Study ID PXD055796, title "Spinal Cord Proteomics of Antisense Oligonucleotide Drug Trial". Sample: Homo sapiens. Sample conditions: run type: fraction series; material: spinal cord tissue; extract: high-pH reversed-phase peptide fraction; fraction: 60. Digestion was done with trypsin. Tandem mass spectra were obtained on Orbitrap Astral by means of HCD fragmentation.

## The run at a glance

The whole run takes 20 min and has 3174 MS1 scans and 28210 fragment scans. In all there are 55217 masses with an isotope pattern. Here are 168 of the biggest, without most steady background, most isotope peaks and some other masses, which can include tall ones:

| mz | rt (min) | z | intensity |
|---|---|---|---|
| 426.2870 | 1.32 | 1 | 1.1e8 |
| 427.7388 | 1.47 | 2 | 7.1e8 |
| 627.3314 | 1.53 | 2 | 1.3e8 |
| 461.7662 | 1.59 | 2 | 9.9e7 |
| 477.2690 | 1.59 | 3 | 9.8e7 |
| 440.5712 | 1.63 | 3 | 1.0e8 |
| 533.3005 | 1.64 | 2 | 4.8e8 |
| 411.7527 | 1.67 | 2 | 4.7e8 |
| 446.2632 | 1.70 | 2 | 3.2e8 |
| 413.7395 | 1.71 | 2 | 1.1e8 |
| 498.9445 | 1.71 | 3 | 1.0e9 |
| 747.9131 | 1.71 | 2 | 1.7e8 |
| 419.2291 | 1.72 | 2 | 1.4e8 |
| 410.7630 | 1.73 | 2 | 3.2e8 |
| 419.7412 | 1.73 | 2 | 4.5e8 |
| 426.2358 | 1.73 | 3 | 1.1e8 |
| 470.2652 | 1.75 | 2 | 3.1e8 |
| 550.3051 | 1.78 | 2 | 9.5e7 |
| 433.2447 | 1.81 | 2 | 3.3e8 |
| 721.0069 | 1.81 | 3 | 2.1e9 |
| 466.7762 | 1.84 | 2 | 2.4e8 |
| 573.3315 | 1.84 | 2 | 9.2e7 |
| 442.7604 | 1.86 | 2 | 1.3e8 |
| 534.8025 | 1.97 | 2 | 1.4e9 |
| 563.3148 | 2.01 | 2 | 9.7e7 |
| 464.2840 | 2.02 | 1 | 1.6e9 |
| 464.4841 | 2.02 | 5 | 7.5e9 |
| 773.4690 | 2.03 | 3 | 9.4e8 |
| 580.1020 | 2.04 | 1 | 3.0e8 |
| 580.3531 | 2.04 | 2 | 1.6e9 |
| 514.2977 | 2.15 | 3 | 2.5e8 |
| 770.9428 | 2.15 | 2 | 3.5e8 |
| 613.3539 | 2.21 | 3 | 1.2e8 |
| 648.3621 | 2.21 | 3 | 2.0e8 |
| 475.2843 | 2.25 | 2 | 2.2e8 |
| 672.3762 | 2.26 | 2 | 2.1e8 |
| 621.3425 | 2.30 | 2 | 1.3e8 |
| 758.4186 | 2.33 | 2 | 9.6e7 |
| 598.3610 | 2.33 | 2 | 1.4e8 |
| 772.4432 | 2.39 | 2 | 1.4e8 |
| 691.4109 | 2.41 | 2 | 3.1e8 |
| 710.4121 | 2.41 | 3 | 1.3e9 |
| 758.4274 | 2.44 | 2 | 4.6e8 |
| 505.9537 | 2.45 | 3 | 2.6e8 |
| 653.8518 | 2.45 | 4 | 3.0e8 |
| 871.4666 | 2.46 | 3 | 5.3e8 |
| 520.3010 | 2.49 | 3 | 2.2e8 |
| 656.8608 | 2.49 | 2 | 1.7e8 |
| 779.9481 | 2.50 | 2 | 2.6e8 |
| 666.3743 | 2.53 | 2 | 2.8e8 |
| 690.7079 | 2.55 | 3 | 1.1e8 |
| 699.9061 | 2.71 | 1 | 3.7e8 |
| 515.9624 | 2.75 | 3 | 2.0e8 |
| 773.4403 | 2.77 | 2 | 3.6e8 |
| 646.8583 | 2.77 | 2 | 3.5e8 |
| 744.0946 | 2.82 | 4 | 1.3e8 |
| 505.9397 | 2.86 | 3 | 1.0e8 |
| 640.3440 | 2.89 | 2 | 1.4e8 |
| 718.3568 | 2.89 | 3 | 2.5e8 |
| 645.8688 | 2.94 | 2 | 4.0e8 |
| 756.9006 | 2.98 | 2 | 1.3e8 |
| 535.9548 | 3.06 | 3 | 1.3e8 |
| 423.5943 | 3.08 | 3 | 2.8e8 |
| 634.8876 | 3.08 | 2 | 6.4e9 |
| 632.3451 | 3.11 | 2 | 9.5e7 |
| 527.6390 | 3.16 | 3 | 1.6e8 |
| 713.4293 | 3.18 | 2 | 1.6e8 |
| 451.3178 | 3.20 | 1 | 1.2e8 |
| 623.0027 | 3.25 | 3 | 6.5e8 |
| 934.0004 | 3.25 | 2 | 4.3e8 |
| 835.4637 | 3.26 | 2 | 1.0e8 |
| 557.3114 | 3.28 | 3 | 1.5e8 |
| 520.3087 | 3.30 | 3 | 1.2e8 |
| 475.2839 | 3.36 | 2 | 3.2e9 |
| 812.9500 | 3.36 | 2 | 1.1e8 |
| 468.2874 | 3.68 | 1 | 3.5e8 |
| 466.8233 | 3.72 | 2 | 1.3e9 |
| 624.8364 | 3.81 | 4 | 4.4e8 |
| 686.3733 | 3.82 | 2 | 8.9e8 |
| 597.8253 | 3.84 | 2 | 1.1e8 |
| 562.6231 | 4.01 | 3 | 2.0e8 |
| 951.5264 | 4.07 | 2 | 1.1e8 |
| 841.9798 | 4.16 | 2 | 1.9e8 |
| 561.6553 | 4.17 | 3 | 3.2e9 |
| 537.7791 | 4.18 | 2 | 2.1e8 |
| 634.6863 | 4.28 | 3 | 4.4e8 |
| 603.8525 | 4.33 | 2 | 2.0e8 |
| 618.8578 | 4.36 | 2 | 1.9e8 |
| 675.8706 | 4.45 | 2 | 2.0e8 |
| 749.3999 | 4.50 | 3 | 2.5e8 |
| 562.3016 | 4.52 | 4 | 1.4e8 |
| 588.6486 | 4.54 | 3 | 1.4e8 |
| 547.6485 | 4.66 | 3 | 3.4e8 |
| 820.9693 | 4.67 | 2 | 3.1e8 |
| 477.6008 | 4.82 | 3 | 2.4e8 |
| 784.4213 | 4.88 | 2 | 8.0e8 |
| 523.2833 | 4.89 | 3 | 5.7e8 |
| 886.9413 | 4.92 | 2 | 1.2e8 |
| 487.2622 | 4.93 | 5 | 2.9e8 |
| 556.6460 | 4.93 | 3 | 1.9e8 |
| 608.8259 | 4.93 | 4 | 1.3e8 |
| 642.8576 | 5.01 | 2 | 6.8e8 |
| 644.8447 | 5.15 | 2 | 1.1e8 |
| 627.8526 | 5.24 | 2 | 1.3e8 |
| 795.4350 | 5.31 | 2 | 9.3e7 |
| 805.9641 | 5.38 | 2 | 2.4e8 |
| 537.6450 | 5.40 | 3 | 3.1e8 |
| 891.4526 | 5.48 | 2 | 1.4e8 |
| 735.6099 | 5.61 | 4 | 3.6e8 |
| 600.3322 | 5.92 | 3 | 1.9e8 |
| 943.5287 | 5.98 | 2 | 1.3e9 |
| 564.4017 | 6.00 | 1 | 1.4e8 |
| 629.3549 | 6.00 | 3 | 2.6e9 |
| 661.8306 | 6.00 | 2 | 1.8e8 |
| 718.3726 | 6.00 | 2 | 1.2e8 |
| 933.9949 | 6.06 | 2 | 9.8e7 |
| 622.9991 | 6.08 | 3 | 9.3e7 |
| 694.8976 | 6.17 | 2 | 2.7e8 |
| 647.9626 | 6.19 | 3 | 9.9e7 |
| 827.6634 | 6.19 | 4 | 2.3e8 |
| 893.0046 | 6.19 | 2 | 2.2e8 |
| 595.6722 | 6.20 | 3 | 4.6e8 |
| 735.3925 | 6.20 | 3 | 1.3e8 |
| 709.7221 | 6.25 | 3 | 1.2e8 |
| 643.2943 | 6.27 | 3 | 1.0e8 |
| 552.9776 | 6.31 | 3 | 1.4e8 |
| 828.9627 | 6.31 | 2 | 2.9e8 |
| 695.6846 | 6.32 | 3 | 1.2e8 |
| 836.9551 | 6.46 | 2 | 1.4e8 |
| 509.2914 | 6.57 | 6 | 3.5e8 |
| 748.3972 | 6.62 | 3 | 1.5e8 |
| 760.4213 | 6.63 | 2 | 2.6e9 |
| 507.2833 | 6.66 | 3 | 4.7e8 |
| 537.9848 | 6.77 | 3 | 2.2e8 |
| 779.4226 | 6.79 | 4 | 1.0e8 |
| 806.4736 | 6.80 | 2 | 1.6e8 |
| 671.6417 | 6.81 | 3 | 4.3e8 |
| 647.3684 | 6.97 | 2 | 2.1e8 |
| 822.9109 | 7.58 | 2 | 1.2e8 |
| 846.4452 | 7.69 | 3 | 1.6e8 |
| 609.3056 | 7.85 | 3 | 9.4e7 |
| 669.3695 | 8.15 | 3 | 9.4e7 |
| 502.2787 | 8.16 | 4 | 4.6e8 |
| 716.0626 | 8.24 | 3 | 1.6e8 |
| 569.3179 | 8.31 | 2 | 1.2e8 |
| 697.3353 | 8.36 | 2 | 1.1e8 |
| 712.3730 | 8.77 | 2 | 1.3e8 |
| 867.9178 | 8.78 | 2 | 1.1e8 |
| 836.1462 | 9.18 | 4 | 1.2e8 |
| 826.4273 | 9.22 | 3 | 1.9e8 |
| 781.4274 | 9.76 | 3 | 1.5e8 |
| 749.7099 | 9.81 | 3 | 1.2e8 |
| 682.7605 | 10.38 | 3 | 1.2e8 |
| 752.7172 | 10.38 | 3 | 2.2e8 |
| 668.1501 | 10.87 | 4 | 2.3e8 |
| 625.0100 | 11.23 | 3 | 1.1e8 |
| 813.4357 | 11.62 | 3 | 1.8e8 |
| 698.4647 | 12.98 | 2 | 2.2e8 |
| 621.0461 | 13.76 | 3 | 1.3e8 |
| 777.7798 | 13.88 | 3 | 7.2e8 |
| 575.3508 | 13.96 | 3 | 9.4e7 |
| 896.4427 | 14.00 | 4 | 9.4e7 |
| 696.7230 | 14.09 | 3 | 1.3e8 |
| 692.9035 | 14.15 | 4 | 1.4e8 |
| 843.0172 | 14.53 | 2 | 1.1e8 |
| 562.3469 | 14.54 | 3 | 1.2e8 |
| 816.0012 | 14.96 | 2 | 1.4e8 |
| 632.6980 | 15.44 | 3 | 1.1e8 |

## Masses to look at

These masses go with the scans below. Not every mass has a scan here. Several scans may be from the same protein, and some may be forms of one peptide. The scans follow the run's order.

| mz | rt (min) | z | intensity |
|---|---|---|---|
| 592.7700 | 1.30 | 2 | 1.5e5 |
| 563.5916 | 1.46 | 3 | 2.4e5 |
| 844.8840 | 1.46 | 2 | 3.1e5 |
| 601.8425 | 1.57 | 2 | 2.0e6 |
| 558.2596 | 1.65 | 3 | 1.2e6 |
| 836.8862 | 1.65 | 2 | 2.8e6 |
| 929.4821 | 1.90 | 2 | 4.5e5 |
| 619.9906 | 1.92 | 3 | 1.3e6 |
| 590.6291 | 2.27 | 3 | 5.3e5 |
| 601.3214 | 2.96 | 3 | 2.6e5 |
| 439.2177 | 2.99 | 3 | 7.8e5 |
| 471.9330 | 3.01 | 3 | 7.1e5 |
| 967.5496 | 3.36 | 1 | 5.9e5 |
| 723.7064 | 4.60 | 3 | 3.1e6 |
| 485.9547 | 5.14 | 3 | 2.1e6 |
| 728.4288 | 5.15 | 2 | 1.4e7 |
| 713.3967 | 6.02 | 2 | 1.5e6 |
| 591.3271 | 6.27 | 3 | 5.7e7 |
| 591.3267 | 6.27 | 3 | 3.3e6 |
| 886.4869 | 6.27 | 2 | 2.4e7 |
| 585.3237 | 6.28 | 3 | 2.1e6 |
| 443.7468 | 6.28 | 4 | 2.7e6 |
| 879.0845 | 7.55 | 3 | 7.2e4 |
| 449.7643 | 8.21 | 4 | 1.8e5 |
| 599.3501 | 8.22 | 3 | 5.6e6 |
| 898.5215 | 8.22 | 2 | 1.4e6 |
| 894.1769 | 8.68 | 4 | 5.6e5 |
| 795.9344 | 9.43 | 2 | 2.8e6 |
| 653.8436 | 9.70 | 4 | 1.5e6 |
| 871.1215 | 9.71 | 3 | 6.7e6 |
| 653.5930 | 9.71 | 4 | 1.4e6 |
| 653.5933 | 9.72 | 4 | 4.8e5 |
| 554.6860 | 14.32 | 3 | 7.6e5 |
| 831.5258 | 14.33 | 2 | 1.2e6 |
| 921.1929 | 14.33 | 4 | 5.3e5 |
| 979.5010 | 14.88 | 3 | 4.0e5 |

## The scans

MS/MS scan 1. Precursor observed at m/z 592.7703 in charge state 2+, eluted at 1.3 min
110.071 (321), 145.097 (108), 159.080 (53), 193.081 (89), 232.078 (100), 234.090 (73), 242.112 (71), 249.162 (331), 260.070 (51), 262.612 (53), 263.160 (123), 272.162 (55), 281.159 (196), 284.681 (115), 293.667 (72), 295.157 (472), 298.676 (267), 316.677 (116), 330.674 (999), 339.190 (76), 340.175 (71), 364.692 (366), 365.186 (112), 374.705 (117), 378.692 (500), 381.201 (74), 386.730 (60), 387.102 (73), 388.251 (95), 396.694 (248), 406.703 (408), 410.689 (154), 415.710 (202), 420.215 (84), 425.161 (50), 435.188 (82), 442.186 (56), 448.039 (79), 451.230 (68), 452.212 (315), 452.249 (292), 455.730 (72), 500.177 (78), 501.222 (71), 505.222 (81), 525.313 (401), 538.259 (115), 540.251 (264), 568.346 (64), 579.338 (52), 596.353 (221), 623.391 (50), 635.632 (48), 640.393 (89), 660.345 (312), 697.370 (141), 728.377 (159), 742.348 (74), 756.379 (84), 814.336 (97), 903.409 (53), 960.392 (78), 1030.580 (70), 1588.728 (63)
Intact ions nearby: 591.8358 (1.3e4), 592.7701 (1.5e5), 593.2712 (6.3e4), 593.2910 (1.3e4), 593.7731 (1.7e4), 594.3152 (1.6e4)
Possible sequences:
#1 (+304.21)-M(+15.99)HAC(+57.02)TASS [leaning, 75%]
Source protein: Serine/threonine-protein kinase Nek7 (NEK7, Q8TDX7), if the peptide is right
Peak identities:
b2-CH4SO	525.313
imm. H	110.071
b5-H2O(2+)	452.212
b3	660.345
b1	452.249
b7(2+)	540.251
b4(2+)	410.689
y2	193.081
b4-CH4SO	756.379
b5-H2O	903.409

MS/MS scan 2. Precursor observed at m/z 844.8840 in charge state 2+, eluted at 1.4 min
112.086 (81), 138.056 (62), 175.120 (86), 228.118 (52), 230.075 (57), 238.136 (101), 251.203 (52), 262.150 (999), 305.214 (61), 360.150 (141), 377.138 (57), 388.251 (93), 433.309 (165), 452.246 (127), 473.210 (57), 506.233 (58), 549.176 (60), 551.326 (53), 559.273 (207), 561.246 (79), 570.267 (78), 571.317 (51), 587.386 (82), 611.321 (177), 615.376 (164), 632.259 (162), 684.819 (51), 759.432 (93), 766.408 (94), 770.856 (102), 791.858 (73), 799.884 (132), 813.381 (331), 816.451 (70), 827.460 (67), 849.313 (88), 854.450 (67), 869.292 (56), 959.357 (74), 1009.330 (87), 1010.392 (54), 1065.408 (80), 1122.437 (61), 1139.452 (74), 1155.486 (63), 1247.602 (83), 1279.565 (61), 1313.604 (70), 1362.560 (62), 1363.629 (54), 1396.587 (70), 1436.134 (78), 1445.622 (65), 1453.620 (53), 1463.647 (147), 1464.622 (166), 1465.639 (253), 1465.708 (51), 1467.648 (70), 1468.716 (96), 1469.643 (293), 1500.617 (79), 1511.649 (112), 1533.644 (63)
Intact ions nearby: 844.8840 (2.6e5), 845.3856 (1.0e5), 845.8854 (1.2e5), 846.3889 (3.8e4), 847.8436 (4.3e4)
Possible sequences:
#1 (+304.21)-M(+15.99)VQSGGC(+57.02)SANDSR [confident, 99%]
Source protein: Calcium-dependent secretion activator 1 (CADPS, Q9ULU8)
Peak identities:
y2	262.150
b3-CH4SO	615.376
y6-NH3	632.259
y3-NH3	360.150
b1	452.246
b4	766.408
b5-CH4SO	759.432
y8-NH3	849.313
y1	175.120
imm. R-NH3	112.086
b6-CH4SO	816.451
intact tag	305.214
y4-H2O	473.210
y10	1010.392
b11-CH4SO	1363.629
b2	551.326

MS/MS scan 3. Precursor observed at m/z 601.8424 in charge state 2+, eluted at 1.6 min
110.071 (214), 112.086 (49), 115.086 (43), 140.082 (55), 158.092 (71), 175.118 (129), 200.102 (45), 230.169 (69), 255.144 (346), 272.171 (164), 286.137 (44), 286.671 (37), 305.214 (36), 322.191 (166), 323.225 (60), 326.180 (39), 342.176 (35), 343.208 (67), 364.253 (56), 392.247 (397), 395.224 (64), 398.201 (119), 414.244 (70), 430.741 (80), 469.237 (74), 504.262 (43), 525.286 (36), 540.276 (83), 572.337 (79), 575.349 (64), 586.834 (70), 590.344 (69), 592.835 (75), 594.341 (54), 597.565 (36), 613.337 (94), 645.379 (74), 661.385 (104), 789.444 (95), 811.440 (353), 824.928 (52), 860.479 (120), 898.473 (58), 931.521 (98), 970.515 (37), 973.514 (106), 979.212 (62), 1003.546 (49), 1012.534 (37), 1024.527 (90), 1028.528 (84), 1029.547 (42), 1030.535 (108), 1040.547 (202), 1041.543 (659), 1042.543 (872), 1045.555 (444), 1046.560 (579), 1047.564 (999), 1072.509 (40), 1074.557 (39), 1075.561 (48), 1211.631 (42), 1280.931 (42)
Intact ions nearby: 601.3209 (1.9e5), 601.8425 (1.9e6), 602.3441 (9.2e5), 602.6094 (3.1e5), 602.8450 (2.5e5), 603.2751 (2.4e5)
Possible sequences:
#1 (+304.21)-SPTAQAAPR [confident, 99%]
Source protein: Isoform 2 of KH domain-containing RNA-binding protein QKI (QKI, Q96PU8-3) (or a close relative)
Peak identities:
b1	392.247
y8	811.440
y2-NH3	255.144
y2	272.171
y1	175.118
b6	860.479
internal-PTAQ	398.201
b4	661.385
b7	931.521
b5	789.444
y6	613.337
internal-PTAQAA	540.276
b3-H2O	572.337
prec-H2O(2+)	592.835
internal-PTAQA	469.237
y1-NH3	158.092
y4	414.244
b3	590.344
y3	343.208
a1	364.253
imm. R-NH3	112.086
y3-NH3	326.180
y5-NH3	525.286
intact tag	305.214
internal-AQAA	342.176

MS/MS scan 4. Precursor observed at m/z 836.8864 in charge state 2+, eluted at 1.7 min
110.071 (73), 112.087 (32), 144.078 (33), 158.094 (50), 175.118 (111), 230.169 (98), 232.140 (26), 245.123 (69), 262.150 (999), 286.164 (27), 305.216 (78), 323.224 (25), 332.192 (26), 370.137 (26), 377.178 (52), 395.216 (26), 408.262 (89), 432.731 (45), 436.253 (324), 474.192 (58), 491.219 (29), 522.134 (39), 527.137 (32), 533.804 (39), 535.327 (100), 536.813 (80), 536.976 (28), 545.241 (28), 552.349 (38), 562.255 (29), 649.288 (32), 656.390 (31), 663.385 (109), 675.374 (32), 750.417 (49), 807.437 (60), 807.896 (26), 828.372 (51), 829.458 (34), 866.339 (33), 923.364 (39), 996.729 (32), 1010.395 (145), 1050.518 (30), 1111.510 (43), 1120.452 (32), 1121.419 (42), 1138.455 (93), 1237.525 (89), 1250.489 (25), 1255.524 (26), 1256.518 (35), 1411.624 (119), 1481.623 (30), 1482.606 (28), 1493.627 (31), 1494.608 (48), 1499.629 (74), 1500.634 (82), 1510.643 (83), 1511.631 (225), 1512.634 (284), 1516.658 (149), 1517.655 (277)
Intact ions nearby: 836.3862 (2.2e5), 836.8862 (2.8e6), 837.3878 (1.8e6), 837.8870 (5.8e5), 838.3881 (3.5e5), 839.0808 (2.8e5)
Compared with scan 2, the neutral mass is about 16.00 Da lighter. The peaks in common include that scan's y1, y2 and y10. Moved by the same mass: scan 2's b1 to 436.253, b2 to 535.327, b4 to 750.417.
Possible sequences:
#1 (+304.21)-MVQSGGC(+57.02)SANDSR [confident, 99%]
Source protein: Calcium-dependent secretion activator 1 (CADPS, Q9ULU8)
Peak identities:
y2	262.150
b1	436.253
y10	1010.395
b11	1411.624
y1	175.118
b3	663.385
b2	535.327
y11	1138.455
a1	408.262
y12	1237.525
intact tag	305.216
y2-NH3	245.123
b5	807.437
y4-NH3	474.192
y3	377.178
prec-NH3(2+)	828.372
y1-NH3	158.094
b4	750.417
b8	1111.510
y11-NH3	1121.419
y9	923.364
y8	866.339
y11-H2O	1120.452
imm. R-NH3	112.087
y6	649.288
b12-NH3	1481.623
y4	491.219
y5	562.255
y5-NH3	545.241

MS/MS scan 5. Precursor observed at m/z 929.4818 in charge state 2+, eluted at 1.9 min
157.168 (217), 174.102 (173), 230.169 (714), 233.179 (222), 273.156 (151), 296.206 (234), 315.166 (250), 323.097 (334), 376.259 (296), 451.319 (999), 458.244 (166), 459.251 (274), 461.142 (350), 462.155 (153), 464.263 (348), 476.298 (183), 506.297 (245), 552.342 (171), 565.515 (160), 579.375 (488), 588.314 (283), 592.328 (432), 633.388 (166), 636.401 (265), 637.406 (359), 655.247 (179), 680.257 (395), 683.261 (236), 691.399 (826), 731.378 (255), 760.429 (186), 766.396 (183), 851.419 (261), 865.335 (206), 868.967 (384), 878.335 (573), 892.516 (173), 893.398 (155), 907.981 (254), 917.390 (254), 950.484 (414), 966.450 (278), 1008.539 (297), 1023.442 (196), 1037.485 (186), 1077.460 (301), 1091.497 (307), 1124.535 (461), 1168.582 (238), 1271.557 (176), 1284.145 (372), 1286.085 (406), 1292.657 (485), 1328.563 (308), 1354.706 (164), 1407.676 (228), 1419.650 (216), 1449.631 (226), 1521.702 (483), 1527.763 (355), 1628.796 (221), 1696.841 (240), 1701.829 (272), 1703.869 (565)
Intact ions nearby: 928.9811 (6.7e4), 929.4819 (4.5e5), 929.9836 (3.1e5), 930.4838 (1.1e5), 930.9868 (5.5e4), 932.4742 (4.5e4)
Possible sequences:
#1 (+304.21)-AESVC(+57.02)DGQAGQK(+304.21) [confident, 99%]
Source protein: Isoform 2 of Breast carcinoma-amplified sequence 1 (BCAS1, O75363-2)
Peak identities:
y1	451.319
b4	691.399
y2	579.375
b3	592.328
internal-C(+57.02)DGQ	461.142
b1	376.259
b6	966.450
y3	636.401
b5	851.419
b11	1407.676
y6	892.516

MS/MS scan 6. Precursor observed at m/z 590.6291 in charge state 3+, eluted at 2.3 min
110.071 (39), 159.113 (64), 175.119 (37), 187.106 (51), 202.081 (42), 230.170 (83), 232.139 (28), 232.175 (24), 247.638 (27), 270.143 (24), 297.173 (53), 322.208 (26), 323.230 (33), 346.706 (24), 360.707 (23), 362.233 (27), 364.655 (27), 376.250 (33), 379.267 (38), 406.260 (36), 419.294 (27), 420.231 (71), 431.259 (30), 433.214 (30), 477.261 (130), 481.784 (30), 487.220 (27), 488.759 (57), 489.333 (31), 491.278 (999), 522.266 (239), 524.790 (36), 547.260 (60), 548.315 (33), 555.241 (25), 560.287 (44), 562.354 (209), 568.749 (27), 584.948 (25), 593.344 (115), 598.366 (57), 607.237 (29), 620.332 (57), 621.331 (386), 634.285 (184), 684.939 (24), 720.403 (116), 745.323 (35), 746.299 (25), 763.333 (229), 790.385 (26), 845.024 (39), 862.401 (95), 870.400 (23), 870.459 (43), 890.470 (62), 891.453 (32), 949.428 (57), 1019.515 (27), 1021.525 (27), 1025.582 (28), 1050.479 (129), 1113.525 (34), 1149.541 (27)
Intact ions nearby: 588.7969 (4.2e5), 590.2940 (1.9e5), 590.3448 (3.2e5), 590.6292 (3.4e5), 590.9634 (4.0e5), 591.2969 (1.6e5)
Possible sequences:
#1 (+304.21)-GC(+57.02)VVTSVESNSNGR [confident, 99%]
Source protein: Pleckstrin (PLEK, P08567)
Peak identities:
b3	621.331
b2	522.266
y7	763.333
y6	634.285
y10	1050.479
b4	720.403
a3	593.344
y8	862.401
b6-H2O	890.470
y5	547.260
y9	949.428
y1	175.119
y7-H2O	745.323
y4	433.214
y2	232.139
b1	362.233
y11	1149.541
prec-NH3(3+)	584.948
y7-NH3	746.299

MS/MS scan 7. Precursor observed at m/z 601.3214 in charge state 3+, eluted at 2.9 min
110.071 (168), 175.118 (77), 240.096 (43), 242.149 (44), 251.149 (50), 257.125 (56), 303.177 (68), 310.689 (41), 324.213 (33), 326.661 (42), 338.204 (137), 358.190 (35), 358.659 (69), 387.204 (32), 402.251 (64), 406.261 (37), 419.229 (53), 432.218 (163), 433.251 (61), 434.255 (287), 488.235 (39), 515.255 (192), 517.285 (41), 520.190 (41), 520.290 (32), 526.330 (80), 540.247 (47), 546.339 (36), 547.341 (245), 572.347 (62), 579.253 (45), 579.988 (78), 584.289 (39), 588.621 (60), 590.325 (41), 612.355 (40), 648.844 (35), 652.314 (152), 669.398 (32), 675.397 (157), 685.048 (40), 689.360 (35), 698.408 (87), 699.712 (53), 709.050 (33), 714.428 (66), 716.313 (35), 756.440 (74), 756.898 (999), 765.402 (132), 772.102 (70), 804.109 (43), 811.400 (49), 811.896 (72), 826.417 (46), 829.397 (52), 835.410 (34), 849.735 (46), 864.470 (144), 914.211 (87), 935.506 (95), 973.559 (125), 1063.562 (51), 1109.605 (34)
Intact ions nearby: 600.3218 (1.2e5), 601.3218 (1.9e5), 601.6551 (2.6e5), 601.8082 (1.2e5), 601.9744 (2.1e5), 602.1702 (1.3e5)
Possible sequences:
#1 (+304.21)-ELQQAVLHM(+15.99)EQR [confident, 99%]
Source protein: Nucleobindin-1 (NUCB1, Q02818)
Peak identities:
b1	434.255
b2	547.341
y4-CH4SO	515.255
imm. H	110.071
y3	432.218
b3	675.397
y5-CH4SO	652.314
y7-CH4SO	864.470
y6-CH4SO	765.402
b6	973.559
y8-CH4SO	935.506
prec-CH4SO(3+)	579.988
y1	175.118
y5(2+)	358.659
y2	303.177
y6	829.397
y9-CH4SO	1063.562
y4	579.253
y5-CH4SO(2+)	326.661
b8(2+)	612.355
a1	406.261
y5	716.313

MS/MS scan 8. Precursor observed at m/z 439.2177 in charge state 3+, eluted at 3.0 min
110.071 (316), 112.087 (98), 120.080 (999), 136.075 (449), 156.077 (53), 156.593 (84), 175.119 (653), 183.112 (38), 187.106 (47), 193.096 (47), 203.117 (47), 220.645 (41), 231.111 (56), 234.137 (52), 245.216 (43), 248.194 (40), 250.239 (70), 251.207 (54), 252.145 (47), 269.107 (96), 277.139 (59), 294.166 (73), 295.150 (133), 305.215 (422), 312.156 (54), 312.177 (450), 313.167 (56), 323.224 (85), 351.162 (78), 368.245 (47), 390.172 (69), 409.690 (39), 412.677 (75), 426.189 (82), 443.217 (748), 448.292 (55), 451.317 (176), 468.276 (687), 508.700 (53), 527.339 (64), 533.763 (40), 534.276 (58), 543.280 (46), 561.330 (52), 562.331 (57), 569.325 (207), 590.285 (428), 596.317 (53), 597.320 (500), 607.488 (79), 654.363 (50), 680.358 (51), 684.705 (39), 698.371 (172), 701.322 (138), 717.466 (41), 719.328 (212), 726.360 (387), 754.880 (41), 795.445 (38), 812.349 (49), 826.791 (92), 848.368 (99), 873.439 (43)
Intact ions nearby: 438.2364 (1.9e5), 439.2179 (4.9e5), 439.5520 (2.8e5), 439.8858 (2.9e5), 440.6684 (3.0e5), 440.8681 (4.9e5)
Possible sequences:
#1 (+304.21)-YEEFMHR [confident, 99%]
Source protein: Pyridine nucleotide-disulfide oxidoreductase domain-containing protein 2 (PYROXD2, Q8N2H3)
Peak identities:
imm. F	120.080
y3	443.217
b1	468.276
y1	175.119
b2	597.320
y2	312.177
imm. Y	136.075
y4	590.285
intact tag	305.215
b3	726.360
imm. H	110.071
y5	719.328
a2	569.325
a3	698.371
y5-H2O	701.322
y2-NH3	295.150
y6	848.368
imm. R-NH3	112.087
internal-MH	269.107
y2(2+)	156.593
y3-NH3	426.189
y5-H2O(2+)	351.162
y2-H2O	294.166

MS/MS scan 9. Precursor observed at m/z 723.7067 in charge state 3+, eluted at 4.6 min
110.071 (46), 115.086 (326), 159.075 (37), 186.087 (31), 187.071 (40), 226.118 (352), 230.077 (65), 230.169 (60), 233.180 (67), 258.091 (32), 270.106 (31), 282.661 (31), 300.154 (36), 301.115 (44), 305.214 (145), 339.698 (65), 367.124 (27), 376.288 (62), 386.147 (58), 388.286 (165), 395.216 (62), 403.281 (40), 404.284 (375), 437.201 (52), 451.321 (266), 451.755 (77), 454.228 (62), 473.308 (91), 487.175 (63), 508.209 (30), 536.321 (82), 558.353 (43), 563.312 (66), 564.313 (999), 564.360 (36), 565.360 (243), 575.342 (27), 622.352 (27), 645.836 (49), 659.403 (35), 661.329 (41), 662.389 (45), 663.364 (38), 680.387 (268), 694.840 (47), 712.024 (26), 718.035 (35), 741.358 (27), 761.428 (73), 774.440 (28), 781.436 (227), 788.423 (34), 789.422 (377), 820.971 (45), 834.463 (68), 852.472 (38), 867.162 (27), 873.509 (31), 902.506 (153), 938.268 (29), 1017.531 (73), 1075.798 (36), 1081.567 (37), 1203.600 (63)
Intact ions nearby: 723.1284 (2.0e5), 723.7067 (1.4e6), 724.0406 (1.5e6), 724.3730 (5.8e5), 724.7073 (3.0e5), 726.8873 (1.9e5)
Possible sequences:
#1 (+304.21)-VC(+57.02)PQIDADNATDNK(+304.21) [confident, 99%]
Source protein: Kinesin-like protein KIF21A (KIF21A, Q7Z4S6)
Peak identities:
b2	564.313
b4	789.422
b1	404.284
internal-PQ	226.118
y3	680.387
y1	451.321
y2	565.360
y4	781.436
b5	902.506
intact tag	305.214
a2	536.321
a4	761.428
b6	1017.531
y5-H2O	834.463
internal-DN	230.077
b8	1203.600
a1	376.288
internal-PQID	454.228
internal-C(+57.02)PQ	386.147
internal-ADN	301.115
internal-DA	187.071
y3-NH3	663.364
y5	852.472
internal-DA-CO	159.075
internal-IDA	300.154
prec-NH3(3+)	718.035
internal-C(+57.02)P	258.091
internal-NA	186.087

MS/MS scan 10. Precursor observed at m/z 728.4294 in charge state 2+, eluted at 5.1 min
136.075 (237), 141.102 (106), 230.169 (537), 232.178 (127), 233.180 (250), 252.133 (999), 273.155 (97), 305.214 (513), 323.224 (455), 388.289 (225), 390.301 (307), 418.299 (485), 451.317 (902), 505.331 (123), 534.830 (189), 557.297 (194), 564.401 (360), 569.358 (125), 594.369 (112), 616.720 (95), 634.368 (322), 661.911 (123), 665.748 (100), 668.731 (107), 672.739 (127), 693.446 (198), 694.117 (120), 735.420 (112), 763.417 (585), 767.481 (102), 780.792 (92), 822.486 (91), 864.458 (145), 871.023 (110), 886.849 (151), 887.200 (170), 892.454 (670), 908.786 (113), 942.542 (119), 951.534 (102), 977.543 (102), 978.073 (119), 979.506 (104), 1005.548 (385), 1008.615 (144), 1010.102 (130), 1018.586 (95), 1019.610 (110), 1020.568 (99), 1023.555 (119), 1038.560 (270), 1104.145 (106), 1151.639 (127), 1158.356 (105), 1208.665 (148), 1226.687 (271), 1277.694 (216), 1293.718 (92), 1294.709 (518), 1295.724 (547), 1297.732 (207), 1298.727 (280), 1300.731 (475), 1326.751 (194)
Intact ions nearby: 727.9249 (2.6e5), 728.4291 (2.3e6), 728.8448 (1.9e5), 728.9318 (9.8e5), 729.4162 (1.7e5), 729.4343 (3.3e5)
Possible sequences:
#1 (+304.21)-LSEEELK(+304.21) [fairly confident, 85%]
#2 (+304.21)-ISEEEIK(+304.21) [doubtful, 10%]
Source protein: Tropomodulin-2 (TMOD2, Q9NZR1) (or a close relative)
Peak identities for the first candidate:
y1	451.317
b5	892.454
b4	763.417
intact tag	305.214
b1	418.299
b6	1005.548
y2	564.401
b3	634.368
a1	390.301
y6	1038.560
y3	693.446
a5	864.458
b2	505.331
a4	735.420
a6	977.543
y5	951.534
y6-H2O	1020.568
y4	822.486

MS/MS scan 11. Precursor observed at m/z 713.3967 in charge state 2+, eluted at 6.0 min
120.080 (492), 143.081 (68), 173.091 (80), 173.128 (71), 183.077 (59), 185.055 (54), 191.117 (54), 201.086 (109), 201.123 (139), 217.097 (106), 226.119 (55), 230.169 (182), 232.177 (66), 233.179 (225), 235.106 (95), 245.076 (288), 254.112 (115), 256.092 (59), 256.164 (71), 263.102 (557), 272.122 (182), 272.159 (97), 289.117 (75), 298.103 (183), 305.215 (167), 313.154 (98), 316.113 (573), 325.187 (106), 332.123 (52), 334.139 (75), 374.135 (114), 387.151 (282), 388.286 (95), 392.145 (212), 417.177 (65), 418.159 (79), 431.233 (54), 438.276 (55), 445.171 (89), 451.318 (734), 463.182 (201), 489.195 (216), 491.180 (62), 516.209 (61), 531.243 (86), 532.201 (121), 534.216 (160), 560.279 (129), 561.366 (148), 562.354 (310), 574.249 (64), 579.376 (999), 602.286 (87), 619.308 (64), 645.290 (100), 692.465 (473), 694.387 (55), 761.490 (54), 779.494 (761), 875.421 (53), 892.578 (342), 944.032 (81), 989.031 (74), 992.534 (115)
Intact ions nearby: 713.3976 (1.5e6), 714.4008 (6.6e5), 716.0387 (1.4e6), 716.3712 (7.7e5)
Possible sequences:
#1 FDEAALSIQK(+304.21) [confident, 99%]
Source protein: Gamma-soluble NSF attachment protein (NAPG, Q99747)
Peak identities:
y2	579.376
y4	779.494
y1	451.318
internal-DEA	316.113
b2	263.102
imm. F	120.080
y3	692.465
y5	892.578
y2-NH3	562.354
internal-DE	245.076
internal-DEAA	387.151
b3	392.145
b4	463.182
internal-DEA-H2O	298.103
internal-EAA	272.122
intact tag	305.215
b5	534.216
y2-H2O	561.366
internal-LS	201.123
internal-EAA-H2O	254.112
b3-H2O	374.135
internal-EA	201.086
internal-ALS	272.159
a2	235.106
b4-H2O	445.171
internal-EA-CO	173.091
internal-LS-CO	173.128
internal-AAL	256.164
internal-AA	143.081
b5-H2O	516.209
internal-EA-H2O	183.077
y5-NH3(2+)	438.276
y4-H2O	761.490

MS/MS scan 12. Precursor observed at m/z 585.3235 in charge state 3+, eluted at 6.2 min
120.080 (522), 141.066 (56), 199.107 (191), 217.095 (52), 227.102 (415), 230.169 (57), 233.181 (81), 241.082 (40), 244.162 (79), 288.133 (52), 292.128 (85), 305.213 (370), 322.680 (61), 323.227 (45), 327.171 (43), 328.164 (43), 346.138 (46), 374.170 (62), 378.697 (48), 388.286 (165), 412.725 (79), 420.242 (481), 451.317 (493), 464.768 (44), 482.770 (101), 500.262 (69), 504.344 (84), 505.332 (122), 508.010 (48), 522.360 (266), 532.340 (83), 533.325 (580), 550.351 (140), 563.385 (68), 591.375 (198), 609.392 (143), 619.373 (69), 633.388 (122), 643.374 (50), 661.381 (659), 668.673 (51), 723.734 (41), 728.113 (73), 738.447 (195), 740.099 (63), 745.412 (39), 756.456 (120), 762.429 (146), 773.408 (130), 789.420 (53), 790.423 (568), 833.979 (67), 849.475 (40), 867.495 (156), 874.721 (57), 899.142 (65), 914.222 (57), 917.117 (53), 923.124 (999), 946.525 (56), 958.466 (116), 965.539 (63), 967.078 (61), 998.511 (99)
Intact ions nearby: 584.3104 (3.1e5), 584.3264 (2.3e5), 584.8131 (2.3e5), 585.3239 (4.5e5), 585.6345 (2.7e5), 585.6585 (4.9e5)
Possible sequences: unidentified

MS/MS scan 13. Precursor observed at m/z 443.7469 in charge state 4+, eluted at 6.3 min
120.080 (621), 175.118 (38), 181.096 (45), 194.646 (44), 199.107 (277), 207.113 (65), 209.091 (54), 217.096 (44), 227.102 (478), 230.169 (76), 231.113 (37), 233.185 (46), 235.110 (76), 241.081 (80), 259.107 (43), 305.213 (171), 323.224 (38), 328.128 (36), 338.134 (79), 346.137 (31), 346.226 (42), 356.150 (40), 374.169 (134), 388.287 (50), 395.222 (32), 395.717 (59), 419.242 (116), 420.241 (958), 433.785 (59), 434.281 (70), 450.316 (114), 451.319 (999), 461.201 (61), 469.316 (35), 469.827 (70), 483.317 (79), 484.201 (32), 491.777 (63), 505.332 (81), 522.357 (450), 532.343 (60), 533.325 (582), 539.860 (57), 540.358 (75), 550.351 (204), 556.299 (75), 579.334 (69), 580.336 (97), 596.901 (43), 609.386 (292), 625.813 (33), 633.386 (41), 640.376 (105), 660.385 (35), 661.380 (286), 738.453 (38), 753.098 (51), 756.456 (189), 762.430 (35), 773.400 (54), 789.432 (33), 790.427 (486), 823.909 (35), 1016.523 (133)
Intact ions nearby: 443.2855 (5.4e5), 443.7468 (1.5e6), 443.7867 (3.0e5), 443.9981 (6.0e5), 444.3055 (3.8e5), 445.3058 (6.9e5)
Possible sequences:
#1 (+304.21)-DLQEPEFSAK(+304.21) [confident, 99%]
Source protein: Histamine N-methyltransferase (HNMT, P50135)
Peak identities:
y1	451.319
b1	420.241
imm. F	120.080
b2	533.325
b4	790.427
internal-EP	227.102
y2	522.357
y3	609.386
b3	661.380
internal-EP-CO	199.107
y4	756.456
intact tag	305.213
internal-PEF	374.169
b6	1016.523
a2	505.332
internal-FS	235.110
y7(2+)	556.299
internal-FS-CO	207.113
y6(2+)	491.777
internal-PEFS	461.201
internal-EP-H2O	209.091
b4-NH3	773.400
internal-FS-H2O	217.096
a3	633.386
y4-H2O	738.453
a4	762.430
internal-QEPE	484.201

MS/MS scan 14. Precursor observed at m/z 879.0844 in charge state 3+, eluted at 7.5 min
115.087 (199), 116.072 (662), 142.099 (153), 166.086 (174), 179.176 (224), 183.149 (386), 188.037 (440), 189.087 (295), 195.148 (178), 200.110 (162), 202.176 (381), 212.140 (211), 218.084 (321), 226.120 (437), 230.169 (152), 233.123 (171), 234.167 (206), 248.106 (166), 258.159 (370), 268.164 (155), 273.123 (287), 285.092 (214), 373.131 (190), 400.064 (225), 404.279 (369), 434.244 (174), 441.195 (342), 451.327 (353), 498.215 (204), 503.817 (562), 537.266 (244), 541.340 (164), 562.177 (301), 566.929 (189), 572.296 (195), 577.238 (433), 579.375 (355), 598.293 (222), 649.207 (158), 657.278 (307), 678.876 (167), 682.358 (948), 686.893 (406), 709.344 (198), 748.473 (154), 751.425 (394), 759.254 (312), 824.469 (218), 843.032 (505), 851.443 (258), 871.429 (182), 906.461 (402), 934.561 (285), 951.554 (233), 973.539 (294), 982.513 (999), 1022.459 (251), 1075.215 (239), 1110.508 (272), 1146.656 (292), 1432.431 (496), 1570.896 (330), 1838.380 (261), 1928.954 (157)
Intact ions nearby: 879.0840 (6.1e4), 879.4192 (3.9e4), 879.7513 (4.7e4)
Possible sequences:
#1 (+42.01)-M(+15.99)DEQSQGM(+15.99)QGPPVPQFQPQK(+304.21) [fairly confident, 90%]
Source protein: Serine/threonine-protein kinase Nek7 (NEK7, Q8TDX7)
Peak identities:
y9(2+)	686.893
y2	579.375
b6-H2O	759.254
b4	562.177
y5	951.554
b5	649.207

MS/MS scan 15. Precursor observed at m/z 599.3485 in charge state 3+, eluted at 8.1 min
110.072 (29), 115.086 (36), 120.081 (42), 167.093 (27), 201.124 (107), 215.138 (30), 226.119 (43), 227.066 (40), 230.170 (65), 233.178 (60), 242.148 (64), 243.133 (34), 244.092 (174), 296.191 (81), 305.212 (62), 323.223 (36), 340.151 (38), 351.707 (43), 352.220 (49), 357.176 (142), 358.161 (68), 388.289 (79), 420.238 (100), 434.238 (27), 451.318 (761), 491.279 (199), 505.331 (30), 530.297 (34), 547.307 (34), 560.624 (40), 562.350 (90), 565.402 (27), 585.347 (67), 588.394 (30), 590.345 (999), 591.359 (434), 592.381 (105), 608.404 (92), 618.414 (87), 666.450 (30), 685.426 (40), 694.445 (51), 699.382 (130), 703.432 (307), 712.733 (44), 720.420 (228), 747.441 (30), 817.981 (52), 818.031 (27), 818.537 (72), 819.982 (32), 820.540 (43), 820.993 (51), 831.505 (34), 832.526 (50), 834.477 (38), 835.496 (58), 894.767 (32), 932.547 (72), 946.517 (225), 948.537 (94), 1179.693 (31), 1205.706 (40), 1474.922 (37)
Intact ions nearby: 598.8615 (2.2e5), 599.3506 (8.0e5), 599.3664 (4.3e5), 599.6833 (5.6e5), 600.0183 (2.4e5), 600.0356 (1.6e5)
Possible sequences:
#1 (+304.21)-DAVIQDLER(+0.98)K(+304.21) [fairly confident, 90%]
Source protein: Palladin (PALLD, Q8WX93)
Peak identities:
b3	590.345
y1	451.318
b4	703.432
y3-NH3	720.420
b6	946.517
b2	491.279
internal-QD	244.092
internal-IQD	357.176
b1	420.238
y5-NH3	948.537
y2	608.404
a3	562.350
y2-NH3(2+)	296.191
internal-DLE	358.161
internal-IQ	242.148
intact tag	305.212
y4-H2O	832.526
b4-H2O	685.426
internal-DLE-H2O	340.151
internal-LE	243.133
y6(2+)	547.307
internal-LE-CO	215.138

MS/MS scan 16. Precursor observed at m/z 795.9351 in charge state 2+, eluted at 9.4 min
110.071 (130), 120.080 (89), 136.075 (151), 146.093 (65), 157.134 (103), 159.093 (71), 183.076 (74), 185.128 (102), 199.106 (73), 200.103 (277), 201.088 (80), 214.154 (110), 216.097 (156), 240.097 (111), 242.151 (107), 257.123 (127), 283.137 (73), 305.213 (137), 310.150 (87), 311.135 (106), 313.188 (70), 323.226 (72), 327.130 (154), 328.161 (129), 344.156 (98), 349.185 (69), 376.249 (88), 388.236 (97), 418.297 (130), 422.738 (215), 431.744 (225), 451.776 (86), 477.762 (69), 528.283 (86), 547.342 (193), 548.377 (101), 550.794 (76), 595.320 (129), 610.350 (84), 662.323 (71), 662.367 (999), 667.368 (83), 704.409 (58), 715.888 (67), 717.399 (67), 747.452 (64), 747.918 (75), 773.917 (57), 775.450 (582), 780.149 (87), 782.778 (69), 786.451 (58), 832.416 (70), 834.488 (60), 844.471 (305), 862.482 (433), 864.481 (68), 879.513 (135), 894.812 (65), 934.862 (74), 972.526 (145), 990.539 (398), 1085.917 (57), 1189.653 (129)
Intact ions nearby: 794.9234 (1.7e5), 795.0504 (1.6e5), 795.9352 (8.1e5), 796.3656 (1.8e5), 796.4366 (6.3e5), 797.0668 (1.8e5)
Possible sequences:
#1 (+304.21)-IEDLSQQAQLAA [confident, 99%]
Source protein: Nascent polypeptide-associated complex subunit alpha (NACA, Q13765)
Peak identities:
b3	662.367
b4	775.450
b5	862.482
b6	990.539
b5-H2O	844.471
b2	547.342
b6-H2O	972.526
intact tag	305.213
b1	418.297
internal-QQA	328.161
internal-SQQ	344.156
internal-AQL	313.188
a4	747.452
a5	834.488

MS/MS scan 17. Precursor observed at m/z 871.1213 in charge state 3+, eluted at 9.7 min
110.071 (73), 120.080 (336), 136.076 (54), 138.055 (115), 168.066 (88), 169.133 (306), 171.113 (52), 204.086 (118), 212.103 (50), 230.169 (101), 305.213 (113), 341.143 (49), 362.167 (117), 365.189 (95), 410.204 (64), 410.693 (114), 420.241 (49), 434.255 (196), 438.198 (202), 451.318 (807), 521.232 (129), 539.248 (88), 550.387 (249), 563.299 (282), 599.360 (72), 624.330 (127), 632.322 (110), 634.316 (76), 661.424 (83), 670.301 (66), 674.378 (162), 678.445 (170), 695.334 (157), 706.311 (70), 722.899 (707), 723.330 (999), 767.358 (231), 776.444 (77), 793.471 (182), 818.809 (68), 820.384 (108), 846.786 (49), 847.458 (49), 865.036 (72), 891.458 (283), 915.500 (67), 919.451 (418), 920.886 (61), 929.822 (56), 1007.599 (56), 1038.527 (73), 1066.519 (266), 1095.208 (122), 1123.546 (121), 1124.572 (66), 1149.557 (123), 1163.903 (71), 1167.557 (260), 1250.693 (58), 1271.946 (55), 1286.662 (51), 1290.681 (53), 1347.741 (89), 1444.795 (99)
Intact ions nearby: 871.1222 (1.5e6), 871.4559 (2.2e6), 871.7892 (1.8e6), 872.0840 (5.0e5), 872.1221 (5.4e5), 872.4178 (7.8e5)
Possible sequences:
#1 (+304.21)-EEC(+57.02)PVFTPPGGETLDQVK(+304.21) [confident, 99%]
Source protein: Fructose-2,6-bisphosphatase TIGAR (TIGAR, Q9NQ88)
Peak identities:
b3	723.330
y1	451.318
y11(2+)	722.899
b5	919.451
imm. F	120.080
a5	891.458
b2	563.299
b6	1066.519
b7	1167.557
y2	550.387
internal-PPGGE	438.198
b1	434.255
y4	793.471
y3	678.445
y10(2+)	674.378
a3	695.334
b7-H2O	1149.557
intact tag	305.213
b4	820.384
y11	1444.795
y10	1347.741
internal-PPGGET	539.248
y3-NH3	661.424
y4-NH3	776.444
a6	1038.527
y9	1250.693
y6	1007.599
internal-PGG	212.103
internal-PGGE	341.143

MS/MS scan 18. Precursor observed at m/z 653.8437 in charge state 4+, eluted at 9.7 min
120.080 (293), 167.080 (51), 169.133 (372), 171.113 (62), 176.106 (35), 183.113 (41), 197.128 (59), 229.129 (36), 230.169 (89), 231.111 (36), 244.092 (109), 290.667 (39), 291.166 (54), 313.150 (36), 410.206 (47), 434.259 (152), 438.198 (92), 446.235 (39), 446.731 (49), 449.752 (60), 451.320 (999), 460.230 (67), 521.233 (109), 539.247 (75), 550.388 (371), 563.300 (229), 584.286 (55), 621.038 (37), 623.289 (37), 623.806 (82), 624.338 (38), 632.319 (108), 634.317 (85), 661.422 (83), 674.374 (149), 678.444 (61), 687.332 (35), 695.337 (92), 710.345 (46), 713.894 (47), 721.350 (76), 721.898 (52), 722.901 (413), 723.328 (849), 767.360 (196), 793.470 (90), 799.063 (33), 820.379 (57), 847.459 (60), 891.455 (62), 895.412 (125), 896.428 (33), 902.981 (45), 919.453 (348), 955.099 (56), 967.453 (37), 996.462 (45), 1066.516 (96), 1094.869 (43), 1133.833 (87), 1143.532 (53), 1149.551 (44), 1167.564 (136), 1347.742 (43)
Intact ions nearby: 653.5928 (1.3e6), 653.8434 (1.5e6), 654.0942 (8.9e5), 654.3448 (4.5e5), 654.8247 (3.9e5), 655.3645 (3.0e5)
Possible sequences:
#1 (+304.21)-EEC(+57.02)PVFTPPGGETLDQVK(+304.21) picked at isotope +1 [confident, 99%]
Source protein: Fructose-2,6-bisphosphatase TIGAR (TIGAR, Q9NQ88)
Peak identities:
y1	451.320
b3	723.328
y11(2+)	722.901
internal-PV-CO	169.133
y2	550.388
b5	919.453
imm. F	120.080
b2	563.300
b1	434.259
y10(2+)	674.374
b7	1167.564
internal-DQ	244.092
b6	1066.516
a3	695.337
internal-PPGGE	438.198
y4	793.470
y3-NH3	661.422
internal-PPGGET	539.247
a5	891.455
y3	678.444
internal-PV	197.128
b4	820.379
y11-H2O(2+)	713.894
b7-H2O	1149.551
y10	1347.742

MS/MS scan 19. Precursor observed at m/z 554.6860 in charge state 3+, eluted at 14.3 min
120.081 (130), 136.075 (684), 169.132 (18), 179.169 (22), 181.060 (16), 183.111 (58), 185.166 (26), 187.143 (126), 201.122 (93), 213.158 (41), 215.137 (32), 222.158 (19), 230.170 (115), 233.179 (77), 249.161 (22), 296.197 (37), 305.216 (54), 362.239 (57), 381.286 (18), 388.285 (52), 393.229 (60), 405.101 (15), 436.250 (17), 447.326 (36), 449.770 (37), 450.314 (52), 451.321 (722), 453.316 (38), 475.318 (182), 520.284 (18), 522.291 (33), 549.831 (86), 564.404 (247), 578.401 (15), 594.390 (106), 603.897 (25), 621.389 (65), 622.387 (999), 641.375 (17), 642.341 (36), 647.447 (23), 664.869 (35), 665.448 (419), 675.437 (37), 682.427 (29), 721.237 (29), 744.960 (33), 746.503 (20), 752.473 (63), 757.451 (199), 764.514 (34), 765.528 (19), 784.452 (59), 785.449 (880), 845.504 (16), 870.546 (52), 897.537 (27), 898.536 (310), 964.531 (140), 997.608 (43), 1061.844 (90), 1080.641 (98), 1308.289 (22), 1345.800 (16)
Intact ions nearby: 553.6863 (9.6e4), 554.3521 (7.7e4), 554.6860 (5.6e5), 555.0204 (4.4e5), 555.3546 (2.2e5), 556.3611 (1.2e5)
Possible sequences:
#1 (+304.21)-GLFYLVTIK(+304.21) [confident, 99%]
Source protein: Methyltransferase HEMK2 (HEMK2, Q9Y5N5)
Peak identities:
b3	622.387
b4	785.449
y1	451.321
imm. Y	136.075
y3	665.448
b5	898.536
y2	564.404
a4	757.451
b2	475.318
imm. F	120.081
internal-TI-CO	187.143
a3	594.390
b7-H2O	1080.641
internal-VT	201.122
internal-VT-H2O	183.111
b1	362.239
intact tag	305.216
b6	997.608
internal-LV	213.158
a2	447.326
y4	764.514
internal-TI	215.137
internal-LV-CO	185.166
y3-H2O	647.447
y4-H2O	746.503

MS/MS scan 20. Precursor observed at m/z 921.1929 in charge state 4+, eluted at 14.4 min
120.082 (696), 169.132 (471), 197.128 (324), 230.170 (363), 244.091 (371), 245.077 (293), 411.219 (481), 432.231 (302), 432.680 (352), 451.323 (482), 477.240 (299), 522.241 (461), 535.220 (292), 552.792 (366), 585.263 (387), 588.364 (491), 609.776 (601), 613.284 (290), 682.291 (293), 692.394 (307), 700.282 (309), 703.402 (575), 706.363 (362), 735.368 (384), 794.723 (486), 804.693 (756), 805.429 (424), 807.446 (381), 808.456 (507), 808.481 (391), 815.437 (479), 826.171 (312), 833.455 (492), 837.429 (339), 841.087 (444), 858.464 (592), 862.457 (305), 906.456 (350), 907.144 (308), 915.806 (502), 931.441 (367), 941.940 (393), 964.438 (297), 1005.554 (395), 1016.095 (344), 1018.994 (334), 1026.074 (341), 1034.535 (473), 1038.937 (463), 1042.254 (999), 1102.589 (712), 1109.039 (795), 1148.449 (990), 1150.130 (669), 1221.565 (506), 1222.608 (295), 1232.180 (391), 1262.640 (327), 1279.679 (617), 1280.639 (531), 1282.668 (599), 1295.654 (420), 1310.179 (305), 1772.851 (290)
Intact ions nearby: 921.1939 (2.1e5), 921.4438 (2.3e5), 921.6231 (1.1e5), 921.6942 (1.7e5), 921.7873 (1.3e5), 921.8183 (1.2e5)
Possible sequences:
#1 (+304.21)-SPVDESGDEVQYGDVPVENGMAPFFEMK(+304.21) [tentative, 60%]
Source protein: Palladin (PALLD, Q8WX93), if the peptide is right
Peak identities:
y17-H2O(2+)	1109.039
y6	1102.589
imm. F	120.082
y4	858.464
b4	703.402
b3	588.364
y1	451.323
y5	1005.554
y19-H2O(2+)	1222.608

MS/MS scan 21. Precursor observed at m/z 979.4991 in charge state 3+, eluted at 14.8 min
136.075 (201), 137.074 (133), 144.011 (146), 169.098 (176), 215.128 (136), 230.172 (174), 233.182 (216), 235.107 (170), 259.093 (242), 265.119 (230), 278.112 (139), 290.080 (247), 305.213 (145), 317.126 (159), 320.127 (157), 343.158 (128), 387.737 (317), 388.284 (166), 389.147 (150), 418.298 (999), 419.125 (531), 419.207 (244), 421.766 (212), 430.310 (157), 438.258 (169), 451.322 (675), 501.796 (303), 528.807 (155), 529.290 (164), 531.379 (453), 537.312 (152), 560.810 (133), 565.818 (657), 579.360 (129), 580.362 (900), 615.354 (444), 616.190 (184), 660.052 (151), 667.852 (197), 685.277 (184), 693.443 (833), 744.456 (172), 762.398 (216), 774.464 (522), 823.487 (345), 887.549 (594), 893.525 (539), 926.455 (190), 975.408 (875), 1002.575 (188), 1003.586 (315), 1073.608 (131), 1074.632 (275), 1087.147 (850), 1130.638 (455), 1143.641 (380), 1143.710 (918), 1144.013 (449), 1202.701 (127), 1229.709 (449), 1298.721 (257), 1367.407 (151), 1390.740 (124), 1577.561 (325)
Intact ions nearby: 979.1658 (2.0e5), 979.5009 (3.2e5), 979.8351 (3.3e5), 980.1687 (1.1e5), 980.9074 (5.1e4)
Possible sequences:
#1 (+304.21)-ILNEIDAGVC(+57.02)EEMTYAEIEK(+304.21) picked at isotope +1 [confident, 99%]
Source protein: 6-phosphofructo-2-kinase/fructose-2,6-bisphosphatase 2 (PFKFB2, O60825)
Peak identities:
b1	418.298
y2	580.362
y3	693.443
y1	451.322
b5	887.549
y5	893.525
internal-C(+57.02)EE	419.125
b4	774.464
b8	1130.638
b2	531.379
b9	1229.709
b6 isotope	1003.586
imm. Y	136.075
b6	1002.575
y5-H2O(2+)	438.258
internal-GVC(+57.02)	317.126
y6(2+)	528.807
internal-VC(+57.02)E	389.147
intact tag	305.213
b7	1073.608
internal-DAGV	343.158

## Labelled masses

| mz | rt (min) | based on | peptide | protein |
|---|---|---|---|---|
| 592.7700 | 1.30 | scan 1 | (+304.21)-M(+15.99)HAC(+57.02)TASS (uncertain) | NEK7, if the peptide is right |
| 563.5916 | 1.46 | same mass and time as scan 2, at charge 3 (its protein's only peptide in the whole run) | (+304.21)-M(+15.99)VQSGGC(+57.02)SANDSR | CADPS (rests on one peptide) |
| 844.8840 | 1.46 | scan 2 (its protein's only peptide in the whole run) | (+304.21)-M(+15.99)VQSGGC(+57.02)SANDSR | CADPS (rests on one peptide) |
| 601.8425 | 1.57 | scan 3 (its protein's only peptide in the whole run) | (+304.21)-SPTAQAAPR | QKI (or a close relative) (rests on one peptide) |
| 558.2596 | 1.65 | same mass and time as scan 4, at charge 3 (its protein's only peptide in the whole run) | (+304.21)-MVQSGGC(+57.02)SANDSR | CADPS (rests on one peptide) |
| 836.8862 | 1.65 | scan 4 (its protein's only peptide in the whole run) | (+304.21)-MVQSGGC(+57.02)SANDSR | CADPS (rests on one peptide) |
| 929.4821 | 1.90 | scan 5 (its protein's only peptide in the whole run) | (+304.21)-AESVC(+57.02)DGQAGQK(+304.21) | BCAS1 (rests on one peptide) |
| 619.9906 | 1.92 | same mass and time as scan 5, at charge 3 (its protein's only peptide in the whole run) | (+304.21)-AESVC(+57.02)DGQAGQK(+304.21) | BCAS1 (rests on one peptide) |
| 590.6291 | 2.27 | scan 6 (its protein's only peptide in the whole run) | (+304.21)-GC(+57.02)VVTSVESNSNGR | PLEK (rests on one peptide) |
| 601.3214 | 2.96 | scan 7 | (+304.21)-ELQQAVLHM(+15.99)EQR | NUCB1 |
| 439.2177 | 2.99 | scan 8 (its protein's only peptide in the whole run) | (+304.21)-YEEFMHR | PYROXD2 (rests on one peptide) |
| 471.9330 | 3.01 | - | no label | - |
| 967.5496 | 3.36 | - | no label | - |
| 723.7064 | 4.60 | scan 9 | (+304.21)-VC(+57.02)PQIDADNATDNK(+304.21) | KIF21A |
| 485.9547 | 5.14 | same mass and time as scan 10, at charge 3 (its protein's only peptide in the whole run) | (+304.21)-LSEEELK(+304.21) | TMOD2 (or a close relative) (rests on one peptide) |
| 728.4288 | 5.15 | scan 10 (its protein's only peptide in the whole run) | (+304.21)-LSEEELK(+304.21) | TMOD2 (or a close relative) (rests on one peptide) |
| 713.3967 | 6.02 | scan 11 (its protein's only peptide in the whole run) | FDEAALSIQK(+304.21) | NAPG (rests on one peptide) |
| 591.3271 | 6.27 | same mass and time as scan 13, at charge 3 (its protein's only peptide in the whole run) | (+304.21)-DLQEPEFSAK(+304.21) | HNMT (rests on one peptide) |
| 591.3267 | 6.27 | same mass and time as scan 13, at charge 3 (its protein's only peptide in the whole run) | (+304.21)-DLQEPEFSAK(+304.21) | HNMT (rests on one peptide) |
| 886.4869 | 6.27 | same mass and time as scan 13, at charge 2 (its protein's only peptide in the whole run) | (+304.21)-DLQEPEFSAK(+304.21) | HNMT (rests on one peptide) |
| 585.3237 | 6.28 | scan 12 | no label | - |
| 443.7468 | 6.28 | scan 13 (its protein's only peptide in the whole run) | (+304.21)-DLQEPEFSAK(+304.21) | HNMT (rests on one peptide) |
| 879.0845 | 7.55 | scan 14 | (+42.01)-M(+15.99)DEQSQGM(+15.99)QGPPVPQFQPQK(+304.21) | NEK7 |
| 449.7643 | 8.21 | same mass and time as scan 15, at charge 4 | (+304.21)-DAVIQDLER(+0.98)K(+304.21) | PALLD |
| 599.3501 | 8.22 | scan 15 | (+304.21)-DAVIQDLER(+0.98)K(+304.21) | PALLD |
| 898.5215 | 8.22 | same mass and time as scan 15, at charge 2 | (+304.21)-DAVIQDLER(+0.98)K(+304.21) | PALLD |
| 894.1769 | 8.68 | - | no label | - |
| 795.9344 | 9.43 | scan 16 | (+304.21)-IEDLSQQAQLAA | NACA |
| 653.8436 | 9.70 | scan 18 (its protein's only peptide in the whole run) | (+304.21)-EEC(+57.02)PVFTPPGGETLDQVK(+304.21) picked at isotope +1 | TIGAR (rests on one peptide) |
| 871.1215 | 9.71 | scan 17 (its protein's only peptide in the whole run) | (+304.21)-EEC(+57.02)PVFTPPGGETLDQVK(+304.21) | TIGAR (rests on one peptide) |
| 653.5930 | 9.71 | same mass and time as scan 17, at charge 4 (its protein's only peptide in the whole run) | (+304.21)-EEC(+57.02)PVFTPPGGETLDQVK(+304.21) | TIGAR (rests on one peptide) |
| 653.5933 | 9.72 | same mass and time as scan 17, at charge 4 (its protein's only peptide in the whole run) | (+304.21)-EEC(+57.02)PVFTPPGGETLDQVK(+304.21) | TIGAR (rests on one peptide) |
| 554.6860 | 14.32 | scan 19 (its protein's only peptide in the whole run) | (+304.21)-GLFYLVTIK(+304.21) | HEMK2 (rests on one peptide) |
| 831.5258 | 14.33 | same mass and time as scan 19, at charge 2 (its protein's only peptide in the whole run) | (+304.21)-GLFYLVTIK(+304.21) | HEMK2 (rests on one peptide) |
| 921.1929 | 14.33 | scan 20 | (+304.21)-SPVDESGDEVQYGDVPVENGMAPFFEMK(+304.21) (uncertain) | PALLD, if the peptide is right |
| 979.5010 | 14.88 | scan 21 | (+304.21)-ILNEIDAGVC(+57.02)EEMTYAEIEK(+304.21) picked at isotope +1 | PFKFB2 |